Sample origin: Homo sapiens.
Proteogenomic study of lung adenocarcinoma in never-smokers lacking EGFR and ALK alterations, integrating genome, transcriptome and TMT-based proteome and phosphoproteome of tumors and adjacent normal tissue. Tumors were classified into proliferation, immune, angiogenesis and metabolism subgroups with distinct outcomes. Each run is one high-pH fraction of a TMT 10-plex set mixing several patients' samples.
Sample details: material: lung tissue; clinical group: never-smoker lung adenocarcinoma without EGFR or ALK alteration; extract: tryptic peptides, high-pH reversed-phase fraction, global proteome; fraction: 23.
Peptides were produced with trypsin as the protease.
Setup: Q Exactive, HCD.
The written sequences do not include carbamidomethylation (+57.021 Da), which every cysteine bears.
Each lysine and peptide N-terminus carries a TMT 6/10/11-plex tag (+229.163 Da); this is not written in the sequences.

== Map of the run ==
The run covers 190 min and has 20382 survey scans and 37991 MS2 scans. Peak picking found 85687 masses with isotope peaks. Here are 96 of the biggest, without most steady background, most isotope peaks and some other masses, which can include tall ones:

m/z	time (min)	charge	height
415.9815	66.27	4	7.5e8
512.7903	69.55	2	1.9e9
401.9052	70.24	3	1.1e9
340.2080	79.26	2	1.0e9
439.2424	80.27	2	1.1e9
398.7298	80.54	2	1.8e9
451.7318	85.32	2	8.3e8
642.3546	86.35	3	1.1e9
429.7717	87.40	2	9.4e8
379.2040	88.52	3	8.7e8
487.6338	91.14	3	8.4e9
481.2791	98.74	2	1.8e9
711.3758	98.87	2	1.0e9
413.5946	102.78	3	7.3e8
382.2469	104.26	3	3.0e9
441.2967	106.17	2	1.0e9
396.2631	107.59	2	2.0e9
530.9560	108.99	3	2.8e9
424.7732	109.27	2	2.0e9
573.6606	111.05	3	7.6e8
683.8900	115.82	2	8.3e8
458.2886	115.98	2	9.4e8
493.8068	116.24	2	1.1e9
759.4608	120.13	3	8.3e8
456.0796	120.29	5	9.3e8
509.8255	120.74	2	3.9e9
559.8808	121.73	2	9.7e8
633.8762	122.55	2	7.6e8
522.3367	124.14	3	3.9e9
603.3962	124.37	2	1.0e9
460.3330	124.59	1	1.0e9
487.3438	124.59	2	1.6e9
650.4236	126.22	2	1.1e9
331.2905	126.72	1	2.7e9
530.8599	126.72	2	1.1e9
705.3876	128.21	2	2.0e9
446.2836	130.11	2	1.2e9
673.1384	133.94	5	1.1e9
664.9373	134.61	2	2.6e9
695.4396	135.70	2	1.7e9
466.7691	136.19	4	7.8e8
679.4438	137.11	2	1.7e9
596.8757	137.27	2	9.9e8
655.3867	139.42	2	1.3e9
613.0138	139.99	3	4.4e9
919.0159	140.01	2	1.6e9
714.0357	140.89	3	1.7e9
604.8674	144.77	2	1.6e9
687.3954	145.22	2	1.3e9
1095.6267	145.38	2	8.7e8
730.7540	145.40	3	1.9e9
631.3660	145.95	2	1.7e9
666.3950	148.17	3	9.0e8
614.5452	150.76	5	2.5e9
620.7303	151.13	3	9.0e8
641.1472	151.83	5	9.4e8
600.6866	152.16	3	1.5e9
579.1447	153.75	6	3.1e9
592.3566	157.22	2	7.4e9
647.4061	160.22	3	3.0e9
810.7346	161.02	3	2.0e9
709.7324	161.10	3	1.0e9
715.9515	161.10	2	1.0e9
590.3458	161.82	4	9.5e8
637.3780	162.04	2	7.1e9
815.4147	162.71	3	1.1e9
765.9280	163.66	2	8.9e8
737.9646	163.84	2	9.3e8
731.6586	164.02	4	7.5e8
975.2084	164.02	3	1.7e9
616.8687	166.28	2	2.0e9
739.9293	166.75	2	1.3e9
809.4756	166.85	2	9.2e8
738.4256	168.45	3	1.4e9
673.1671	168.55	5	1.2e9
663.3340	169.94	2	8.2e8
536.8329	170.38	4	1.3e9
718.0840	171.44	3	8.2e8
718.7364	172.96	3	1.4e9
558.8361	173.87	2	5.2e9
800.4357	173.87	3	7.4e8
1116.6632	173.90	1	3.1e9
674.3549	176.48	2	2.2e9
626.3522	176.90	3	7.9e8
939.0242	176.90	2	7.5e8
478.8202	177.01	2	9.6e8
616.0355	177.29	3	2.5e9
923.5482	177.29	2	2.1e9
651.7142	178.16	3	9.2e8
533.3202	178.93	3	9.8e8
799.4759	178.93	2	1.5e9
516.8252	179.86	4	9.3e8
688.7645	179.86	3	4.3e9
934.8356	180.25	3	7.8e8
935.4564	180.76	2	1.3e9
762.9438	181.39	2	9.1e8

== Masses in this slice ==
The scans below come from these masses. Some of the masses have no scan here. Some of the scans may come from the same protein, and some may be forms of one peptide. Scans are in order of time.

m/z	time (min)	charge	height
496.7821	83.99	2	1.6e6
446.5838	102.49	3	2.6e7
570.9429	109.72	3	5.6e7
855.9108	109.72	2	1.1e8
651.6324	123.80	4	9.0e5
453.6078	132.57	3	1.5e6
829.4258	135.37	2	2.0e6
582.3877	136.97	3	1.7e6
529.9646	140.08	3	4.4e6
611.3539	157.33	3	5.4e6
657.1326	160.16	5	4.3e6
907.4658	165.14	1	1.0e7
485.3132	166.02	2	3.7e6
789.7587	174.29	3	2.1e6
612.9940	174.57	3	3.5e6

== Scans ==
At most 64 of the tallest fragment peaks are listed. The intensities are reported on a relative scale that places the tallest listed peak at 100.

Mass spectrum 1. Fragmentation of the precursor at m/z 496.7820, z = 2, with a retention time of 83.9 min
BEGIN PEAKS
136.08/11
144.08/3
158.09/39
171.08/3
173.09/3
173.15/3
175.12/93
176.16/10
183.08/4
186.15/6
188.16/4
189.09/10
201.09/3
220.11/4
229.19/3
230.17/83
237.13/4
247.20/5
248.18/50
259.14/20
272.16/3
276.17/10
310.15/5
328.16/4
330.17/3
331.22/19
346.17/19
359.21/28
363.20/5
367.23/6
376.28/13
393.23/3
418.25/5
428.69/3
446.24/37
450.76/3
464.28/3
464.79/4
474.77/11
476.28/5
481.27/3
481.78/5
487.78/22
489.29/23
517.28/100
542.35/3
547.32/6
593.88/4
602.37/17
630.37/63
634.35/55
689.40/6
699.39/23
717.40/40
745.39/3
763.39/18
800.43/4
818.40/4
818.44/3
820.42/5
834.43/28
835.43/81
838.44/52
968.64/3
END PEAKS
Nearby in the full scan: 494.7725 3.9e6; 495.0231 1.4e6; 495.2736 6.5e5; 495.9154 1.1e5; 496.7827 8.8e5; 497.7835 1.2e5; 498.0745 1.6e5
Sequence: ESALSTR [99%]
Peak identities: {"y1-NH3": 158.09, "internal ST-H2O": 171.08, "y1": 175.12, "internal ST": 189.09, "whole tag": 230.17, "y2-NH3": 259.14, "internal SAL": 272.16, "y2": 276.17, "a1": 331.22, "y3-NH3": 346.17, "b1": 359.21, "y3": 363.20, "a2": 418.25, "b2": 446.24, "y4": 476.28, "p-H2O++": 487.78, "a3": 489.29, "b3": 517.28, "y5": 547.32, "a4": 602.37, "b4": 630.37, "y6": 634.35, "a5": 689.40, "b5-H2O": 699.39, "b5": 717.40, "b6-H2O": 800.43, "b6": 818.44}

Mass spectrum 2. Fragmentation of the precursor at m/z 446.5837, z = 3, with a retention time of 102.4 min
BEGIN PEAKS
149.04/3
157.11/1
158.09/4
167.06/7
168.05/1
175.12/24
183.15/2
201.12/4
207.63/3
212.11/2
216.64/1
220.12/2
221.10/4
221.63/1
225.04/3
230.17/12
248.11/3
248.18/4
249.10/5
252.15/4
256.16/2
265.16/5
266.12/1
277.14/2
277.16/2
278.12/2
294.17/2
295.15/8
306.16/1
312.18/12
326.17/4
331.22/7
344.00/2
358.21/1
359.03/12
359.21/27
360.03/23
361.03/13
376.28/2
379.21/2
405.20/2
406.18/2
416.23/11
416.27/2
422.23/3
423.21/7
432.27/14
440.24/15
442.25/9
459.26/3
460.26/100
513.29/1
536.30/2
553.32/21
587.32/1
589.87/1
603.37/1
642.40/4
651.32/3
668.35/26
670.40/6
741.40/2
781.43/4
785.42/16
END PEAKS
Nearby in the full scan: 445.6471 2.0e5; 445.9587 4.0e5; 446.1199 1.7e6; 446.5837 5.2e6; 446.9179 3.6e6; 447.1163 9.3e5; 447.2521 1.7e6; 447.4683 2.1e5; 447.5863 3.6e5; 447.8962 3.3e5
Sequence: ETPLDLQHR [99%]
Peak identities: {"y1-H2O": 157.11, "y1-NH3": 158.09, "y1": 175.12, "y3-NH3++": 212.11, "whole tag": 230.17, "internal QH": 266.12, "y4++": 277.16, "y2-H2O": 294.17, "y2-NH3": 295.15, "y2": 312.18, "internal PLD": 326.17, "a1": 331.22, "b1": 359.21, "internal LQH": 379.21, "y3-H2O": 422.23, "y3-NH3": 423.21, "a2": 432.27, "y3": 440.24, "b2-H2O": 442.25, "b2": 460.26, "y4-NH3": 536.30, "y4": 553.32, "a4": 642.40, "y5-NH3": 651.32, "y5": 668.35, "b4": 670.40, "y6": 781.43, "b5": 785.42}

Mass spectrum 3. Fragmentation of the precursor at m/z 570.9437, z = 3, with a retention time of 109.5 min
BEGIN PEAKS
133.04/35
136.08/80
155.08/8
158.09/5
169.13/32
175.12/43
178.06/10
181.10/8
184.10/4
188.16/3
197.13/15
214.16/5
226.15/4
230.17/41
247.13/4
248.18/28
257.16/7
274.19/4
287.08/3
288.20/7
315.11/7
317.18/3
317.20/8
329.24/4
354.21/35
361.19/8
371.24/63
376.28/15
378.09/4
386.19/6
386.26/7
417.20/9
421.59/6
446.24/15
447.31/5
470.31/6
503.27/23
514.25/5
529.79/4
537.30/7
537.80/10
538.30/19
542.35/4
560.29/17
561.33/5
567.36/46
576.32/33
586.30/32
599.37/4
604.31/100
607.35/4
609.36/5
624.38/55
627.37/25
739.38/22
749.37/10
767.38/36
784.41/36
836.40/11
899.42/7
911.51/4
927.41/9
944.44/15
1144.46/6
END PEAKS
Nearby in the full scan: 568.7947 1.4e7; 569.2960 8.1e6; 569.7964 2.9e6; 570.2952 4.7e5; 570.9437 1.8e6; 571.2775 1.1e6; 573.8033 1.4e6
Sequence: SEGTYCCGPVPVR [99%]
Peak identities: {"immonium C(cam)": 133.04, "immonium Y": 136.08, "internal GP": 155.08, "y1-NH3": 158.09, "internal PV-CO": 169.13, "y1": 175.12, "internal PV": 197.13, "whole tag": 230.17, "y2-NH3": 257.16, "y2": 274.19, "internal CGP": 315.11, "b1": 317.20, "y3-NH3": 354.21, "y3": 371.24, "internal CCG": 378.09, "b2": 446.24, "y4": 470.31, "b3": 503.27, "y5": 567.36, "a4": 576.32, "b4-H2O": 586.30, "b4": 604.31, "y6-NH3": 607.35, "y6": 624.38, "a5": 739.38, "b5-H2O": 749.37, "b5": 767.38, "y7": 784.41, "a6": 899.42, "b6": 927.41, "y8": 944.44, "b8": 1144.46}

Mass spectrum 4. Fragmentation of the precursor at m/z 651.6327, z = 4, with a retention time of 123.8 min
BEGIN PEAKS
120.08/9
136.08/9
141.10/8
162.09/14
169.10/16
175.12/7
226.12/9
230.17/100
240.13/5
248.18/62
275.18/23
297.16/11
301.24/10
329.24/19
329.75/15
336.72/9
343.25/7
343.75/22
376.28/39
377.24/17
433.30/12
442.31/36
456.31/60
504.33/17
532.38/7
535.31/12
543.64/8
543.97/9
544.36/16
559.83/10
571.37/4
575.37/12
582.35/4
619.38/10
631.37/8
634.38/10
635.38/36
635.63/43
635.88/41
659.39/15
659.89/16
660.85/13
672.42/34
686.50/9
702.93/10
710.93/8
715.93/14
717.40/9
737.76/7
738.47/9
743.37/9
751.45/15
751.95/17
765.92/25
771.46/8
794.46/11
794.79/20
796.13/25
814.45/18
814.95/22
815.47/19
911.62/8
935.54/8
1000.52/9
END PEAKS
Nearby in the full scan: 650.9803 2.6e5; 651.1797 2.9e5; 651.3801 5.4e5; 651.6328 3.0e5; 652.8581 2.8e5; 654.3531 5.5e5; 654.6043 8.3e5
Sequence: VKPQPPLSDAYLSGM[Oxidation]PAK isolated at M+1 [35%]
Peak identities: {"immonium Y": 136.08, "whole tag": 230.17, "a1": 301.24, "b1": 329.24, "b2++": 343.75, "y1": 376.28, "b4++": 456.31, "y3": 544.36, "p-CH4SO++++": 635.38, "p-CH4SO++++ 13C": 635.63, "p-CH4SO++++ 13C2": 635.88, "b2": 686.50, "b9++": 710.93, "y6-CH4SO": 771.46}

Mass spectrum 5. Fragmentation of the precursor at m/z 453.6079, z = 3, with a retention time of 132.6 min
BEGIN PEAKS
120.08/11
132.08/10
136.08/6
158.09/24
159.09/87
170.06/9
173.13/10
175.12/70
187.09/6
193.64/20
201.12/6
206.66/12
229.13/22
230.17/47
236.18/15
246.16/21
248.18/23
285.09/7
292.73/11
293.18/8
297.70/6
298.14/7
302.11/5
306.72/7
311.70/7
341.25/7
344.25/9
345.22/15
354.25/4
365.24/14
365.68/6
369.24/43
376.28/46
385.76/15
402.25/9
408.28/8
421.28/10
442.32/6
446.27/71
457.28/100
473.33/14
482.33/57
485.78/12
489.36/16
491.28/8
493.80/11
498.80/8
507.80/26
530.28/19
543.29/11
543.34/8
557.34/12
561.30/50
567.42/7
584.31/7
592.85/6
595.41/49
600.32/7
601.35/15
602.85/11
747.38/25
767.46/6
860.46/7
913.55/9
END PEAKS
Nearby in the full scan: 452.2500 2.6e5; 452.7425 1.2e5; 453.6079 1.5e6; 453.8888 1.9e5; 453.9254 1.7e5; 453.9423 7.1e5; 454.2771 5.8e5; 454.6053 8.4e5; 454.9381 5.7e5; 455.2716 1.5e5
Sequence: RLLWDTVAR [99%]
Peak identities: {"y1-NH3": 158.09, "immonium W": 159.09, "internal TV-CO": 173.13, "y1": 175.12, "b1++": 193.64, "internal TV": 201.12, "y2-NH3": 229.13, "whole tag": 230.17, "y2": 246.16, "internal WD": 302.11, "b3++": 306.72, "y3": 345.22, "y6-NH3++": 365.68, "y4": 446.27, "b5++": 457.28, "b2-NH3": 482.33, "b6-H2O++": 498.80, "b6++": 507.80, "y5-H2O": 543.29, "b7++": 557.34, "y5": 561.30, "b8++": 592.85, "b3-NH3": 595.41, "y6": 747.38, "y7": 860.46, "b5": 913.55}

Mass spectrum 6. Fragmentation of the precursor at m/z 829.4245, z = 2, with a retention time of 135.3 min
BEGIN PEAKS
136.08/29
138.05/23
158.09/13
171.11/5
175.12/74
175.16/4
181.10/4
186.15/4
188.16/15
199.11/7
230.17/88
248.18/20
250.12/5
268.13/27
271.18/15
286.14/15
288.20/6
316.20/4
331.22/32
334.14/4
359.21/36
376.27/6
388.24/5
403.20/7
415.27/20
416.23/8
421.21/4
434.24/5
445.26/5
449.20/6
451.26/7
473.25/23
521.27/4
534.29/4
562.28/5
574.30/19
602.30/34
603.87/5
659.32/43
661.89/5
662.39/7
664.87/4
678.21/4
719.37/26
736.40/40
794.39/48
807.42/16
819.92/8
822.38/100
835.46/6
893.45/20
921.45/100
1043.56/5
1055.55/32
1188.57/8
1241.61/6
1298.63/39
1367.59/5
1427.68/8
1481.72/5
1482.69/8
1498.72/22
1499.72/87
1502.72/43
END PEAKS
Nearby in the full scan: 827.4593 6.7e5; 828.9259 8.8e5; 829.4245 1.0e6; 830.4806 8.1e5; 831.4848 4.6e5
Sequence: no reliable match

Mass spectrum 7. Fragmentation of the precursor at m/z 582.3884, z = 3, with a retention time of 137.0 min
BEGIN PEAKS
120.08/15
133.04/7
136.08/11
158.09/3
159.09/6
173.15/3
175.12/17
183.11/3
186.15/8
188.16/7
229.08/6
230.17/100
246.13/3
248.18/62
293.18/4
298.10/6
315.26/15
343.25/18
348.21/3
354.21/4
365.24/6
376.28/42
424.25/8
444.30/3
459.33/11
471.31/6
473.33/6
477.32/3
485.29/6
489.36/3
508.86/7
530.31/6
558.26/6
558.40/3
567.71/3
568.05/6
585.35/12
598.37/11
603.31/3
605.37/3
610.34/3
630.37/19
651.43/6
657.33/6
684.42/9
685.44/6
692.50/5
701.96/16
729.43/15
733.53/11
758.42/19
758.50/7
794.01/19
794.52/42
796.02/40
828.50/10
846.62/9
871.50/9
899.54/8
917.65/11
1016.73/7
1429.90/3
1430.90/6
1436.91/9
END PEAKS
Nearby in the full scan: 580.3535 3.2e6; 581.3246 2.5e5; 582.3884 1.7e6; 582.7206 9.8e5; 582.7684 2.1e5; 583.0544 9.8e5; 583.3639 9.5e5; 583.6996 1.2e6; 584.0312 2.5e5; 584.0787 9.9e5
Sequence: LTGEVVALKK [99%]
Peak identities: {"whole tag": 230.17, "a1": 315.26, "b1": 343.25, "y1": 376.28, "b2": 444.30, "y4++": 459.33, "a3": 473.33, "y5++": 508.86, "y6++": 558.40, "b4": 630.37, "y8++": 651.43, "b9++": 685.44, "y9++": 701.96, "b5": 729.43, "y2": 733.53, "b6": 828.50, "y3": 846.62, "b7": 899.54, "y4": 917.65, "y5": 1016.73}

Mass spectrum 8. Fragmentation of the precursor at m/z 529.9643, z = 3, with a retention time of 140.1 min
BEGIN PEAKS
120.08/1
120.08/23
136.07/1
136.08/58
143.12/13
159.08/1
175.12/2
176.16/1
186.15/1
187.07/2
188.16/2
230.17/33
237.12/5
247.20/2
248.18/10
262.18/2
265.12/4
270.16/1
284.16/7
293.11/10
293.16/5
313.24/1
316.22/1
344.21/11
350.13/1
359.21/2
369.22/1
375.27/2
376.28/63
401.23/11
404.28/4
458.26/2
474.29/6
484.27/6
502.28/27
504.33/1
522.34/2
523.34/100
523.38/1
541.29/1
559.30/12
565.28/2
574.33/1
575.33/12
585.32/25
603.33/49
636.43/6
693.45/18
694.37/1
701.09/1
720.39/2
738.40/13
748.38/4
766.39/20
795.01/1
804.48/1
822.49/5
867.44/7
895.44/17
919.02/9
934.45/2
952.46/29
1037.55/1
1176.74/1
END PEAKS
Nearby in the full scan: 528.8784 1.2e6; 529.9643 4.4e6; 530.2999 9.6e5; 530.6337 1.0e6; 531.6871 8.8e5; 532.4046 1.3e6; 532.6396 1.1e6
Sequence: NGTTYEGIFK [99%]
Peak identities: {"immonium F": 120.08, "immonium Y": 136.08, "internal GT": 159.08, "internal EG": 187.07, "whole tag": 230.17, "internal TY-CO": 237.12, "y2++": 262.18, "internal TY": 265.12, "internal YE": 293.11, "a1": 316.22, "b1": 344.21, "internal YEG": 350.13, "y1": 376.28, "b2": 401.23, "a3": 474.29, "b3-H2O": 484.27, "b3": 502.28, "y2": 523.34, "a4": 575.33, "b4-H2O": 585.32, "b4": 603.33, "y3": 636.43, "y4": 693.45, "a5": 738.40, "b5-H2O": 748.38, "b5": 766.39, "y5-H2O": 804.48, "y5": 822.49, "a6": 867.44, "b6": 895.44, "b7-H2O": 934.45, "b7": 952.46}

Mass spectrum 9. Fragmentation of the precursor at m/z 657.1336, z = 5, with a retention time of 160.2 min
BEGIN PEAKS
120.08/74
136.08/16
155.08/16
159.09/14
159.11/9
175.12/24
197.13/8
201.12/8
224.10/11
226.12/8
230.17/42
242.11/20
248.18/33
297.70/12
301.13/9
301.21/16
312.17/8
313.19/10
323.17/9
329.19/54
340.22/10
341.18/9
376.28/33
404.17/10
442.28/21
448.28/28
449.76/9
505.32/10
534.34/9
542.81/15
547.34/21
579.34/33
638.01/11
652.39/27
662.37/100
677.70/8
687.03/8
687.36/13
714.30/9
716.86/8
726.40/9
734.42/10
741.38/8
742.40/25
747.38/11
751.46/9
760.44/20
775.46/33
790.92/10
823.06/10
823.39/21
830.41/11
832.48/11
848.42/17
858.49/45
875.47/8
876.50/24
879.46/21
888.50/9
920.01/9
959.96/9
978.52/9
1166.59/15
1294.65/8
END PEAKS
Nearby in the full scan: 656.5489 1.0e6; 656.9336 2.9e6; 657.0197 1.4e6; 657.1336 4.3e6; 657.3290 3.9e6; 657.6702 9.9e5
Sequence: AFVDLTFPGSVLEDEHQGMVHYHLPGR isolated at M+1 [98%]
Peak identities: {"immonium F": 120.08, "immonium Y": 136.08, "internal PG": 155.08, "y1": 175.12, "internal PGS-H2O": 224.10, "whole tag": 230.17, "internal PGS": 242.11, "internal HY": 301.13, "b1": 301.21, "y3-NH3": 312.17, "y3": 329.19, "internal PGSV": 341.18, "y4": 442.28, "b2": 448.28, "b3": 547.34, "y5": 579.34, "b4": 662.37, "y6": 742.40, "b5": 775.46, "b6-H2O": 858.49, "b6": 876.50, "y7": 879.46, "y8": 978.52, "y10": 1166.59, "y11": 1294.65}

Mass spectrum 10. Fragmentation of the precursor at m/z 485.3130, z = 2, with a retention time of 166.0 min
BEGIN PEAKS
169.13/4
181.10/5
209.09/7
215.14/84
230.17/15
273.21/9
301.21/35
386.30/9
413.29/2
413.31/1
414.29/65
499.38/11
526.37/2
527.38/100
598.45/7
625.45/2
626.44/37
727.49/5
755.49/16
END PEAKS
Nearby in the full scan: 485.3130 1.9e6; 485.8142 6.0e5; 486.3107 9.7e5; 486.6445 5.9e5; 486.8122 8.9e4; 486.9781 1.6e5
Sequence: ALLVEPV [95%]
Peak identities: {"y2": 215.14, "whole tag": 230.17, "a1": 273.21, "b1": 301.21, "a2": 386.30, "b2": 414.29, "a3": 499.38, "b3": 527.38, "a4": 598.45, "b4": 626.44, "a5": 727.49, "b5": 755.49}

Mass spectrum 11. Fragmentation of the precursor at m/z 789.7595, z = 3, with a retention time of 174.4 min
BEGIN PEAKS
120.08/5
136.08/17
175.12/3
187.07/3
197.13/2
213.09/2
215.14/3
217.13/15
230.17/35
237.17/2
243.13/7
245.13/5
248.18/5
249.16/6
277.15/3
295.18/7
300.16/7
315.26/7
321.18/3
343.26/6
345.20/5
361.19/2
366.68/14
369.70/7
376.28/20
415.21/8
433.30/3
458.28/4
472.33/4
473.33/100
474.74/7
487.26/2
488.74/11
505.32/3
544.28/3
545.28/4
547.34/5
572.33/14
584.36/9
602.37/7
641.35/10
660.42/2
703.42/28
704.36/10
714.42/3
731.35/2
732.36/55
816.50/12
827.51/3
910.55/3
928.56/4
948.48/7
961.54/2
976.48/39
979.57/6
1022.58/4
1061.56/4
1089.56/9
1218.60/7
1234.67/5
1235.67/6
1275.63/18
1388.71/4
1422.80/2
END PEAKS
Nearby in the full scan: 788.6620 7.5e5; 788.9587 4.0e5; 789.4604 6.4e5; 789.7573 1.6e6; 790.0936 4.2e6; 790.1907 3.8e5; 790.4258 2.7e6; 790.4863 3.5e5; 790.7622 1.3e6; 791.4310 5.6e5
Sequence: DLNCPFLEGLYITEPK [99%]
Peak identities: {"immonium F": 120.08, "immonium Y": 136.08, "internal EG": 187.07, "internal IT-H2O": 197.13, "internal IT": 215.14, "internal PF-CO": 217.13, "whole tag": 230.17, "y2++": 237.17, "internal LE": 243.13, "internal PF": 245.13, "internal LY-CO": 249.16, "internal LY": 277.15, "internal LEG": 300.16, "b1": 345.20, "y1": 376.28, "b2": 458.28, "y2": 473.33, "internal PFLE": 487.26, "internal PFLEG": 544.28, "b3": 572.33, "y3-H2O": 584.36, "y3": 602.37, "y4": 703.42, "a4": 704.36, "b4": 732.36, "y5": 816.50, "a6": 948.48, "b6": 976.48, "y6": 979.57, "a7": 1061.56, "b7": 1089.56, "b8": 1218.60, "b9": 1275.63, "b10": 1388.71}

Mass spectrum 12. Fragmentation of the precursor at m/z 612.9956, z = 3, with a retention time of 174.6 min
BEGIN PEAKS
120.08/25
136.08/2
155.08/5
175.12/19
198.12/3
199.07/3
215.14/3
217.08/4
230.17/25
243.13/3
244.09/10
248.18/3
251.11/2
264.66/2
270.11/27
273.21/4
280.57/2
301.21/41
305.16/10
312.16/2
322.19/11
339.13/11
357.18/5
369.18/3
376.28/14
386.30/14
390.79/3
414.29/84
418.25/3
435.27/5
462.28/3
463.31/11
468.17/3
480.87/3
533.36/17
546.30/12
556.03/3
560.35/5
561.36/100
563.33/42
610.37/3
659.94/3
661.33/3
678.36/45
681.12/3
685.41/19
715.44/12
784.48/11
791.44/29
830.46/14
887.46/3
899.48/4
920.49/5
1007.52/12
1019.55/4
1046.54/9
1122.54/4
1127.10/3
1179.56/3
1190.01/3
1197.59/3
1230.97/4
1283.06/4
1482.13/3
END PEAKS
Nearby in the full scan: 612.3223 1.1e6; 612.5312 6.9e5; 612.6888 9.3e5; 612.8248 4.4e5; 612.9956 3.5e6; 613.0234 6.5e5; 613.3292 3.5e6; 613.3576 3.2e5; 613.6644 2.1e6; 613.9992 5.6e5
Sequence: ALFPGDSEIDQLFR [99%]
Peak identities: {"immonium F": 120.08, "internal PG": 155.08, "y1": 175.12, "internal SE-H2O": 199.07, "internal EI-CO": 215.14, "internal SE": 217.08, "whole tag": 230.17, "internal EI": 243.13, "internal DQ": 244.09, "internal PGD": 270.11, "a1": 273.21, "b1": 301.21, "y2-NH3": 305.16, "y2": 322.19, "internal IDQ": 357.18, "a2": 386.30, "b2": 414.29, "y3-NH3": 418.25, "y3": 435.27, "a3": 533.36, "y4-NH3": 546.30, "b3": 561.36, "y4": 563.33, "y5-NH3": 661.33, "y5": 678.36, "b5": 715.44, "y6": 791.44, "b6": 830.46, "b7-H2O": 899.48, "y7": 920.49, "y8": 1007.52, "b8": 1046.54, "y9": 1122.54, "y10": 1179.56}

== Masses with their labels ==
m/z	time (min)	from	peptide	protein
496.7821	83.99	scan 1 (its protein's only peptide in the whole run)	ESALSTR	PLEKHG3 (rests on one peptide)
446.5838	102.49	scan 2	ETPLDLQHR	ALG1
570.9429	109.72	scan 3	SEGTYCCGPVPVR	TGM2
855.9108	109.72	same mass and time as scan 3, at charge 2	SEGTYCCGPVPVR	TGM2
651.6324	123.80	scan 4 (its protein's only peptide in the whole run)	VKPQPPLSDAYLSGM[Oxidation]PAK isolated at M+1 (only a guess)	BAG6, if the peptide is right (rests on one peptide)
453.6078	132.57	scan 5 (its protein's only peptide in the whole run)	RLLWDTVAR	ABCA3 (rests on one peptide)
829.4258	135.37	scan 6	unassigned	-
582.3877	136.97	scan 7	LTGEVVALKK	CDK2
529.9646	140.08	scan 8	NGTTYEGIFK	ATXN2L
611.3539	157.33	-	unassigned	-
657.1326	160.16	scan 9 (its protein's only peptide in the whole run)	AFVDLTFPGSVLEDEHQGMVHYHLPGR isolated at M+1	ABCA3 (rests on one peptide)
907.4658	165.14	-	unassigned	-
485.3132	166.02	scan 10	ALLVEPV	TGM2
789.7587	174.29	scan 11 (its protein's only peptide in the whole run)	DLNCPFLEGLYITEPK	HAUS7 (rests on one peptide)
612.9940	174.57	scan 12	ALFPGDSEIDQLFR	CDK2 (or a close relative)

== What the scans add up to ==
- Scans 3 and 10: 2 peptides of Protein-glutamine gamma-glutamyltransferase 2 (TGM2, P21980). These scans cover residues 365-377 and 565-571 of its 687 residues.
- Scans 5 and 9: 2 peptides of Phospholipid-transporting ATPase ABCA3 (ABCA3, Q99758). These scans cover residues 1551-1559 and 1629-1655 of its 1704 residues.
- Scans 7 and 12: 2 peptides of Cyclin-dependent kinase 2 (CDK2, P24941). These scans cover residues 25-34 and 201-214 of its 298 residues. 1 of the peptides could also come from a close relative.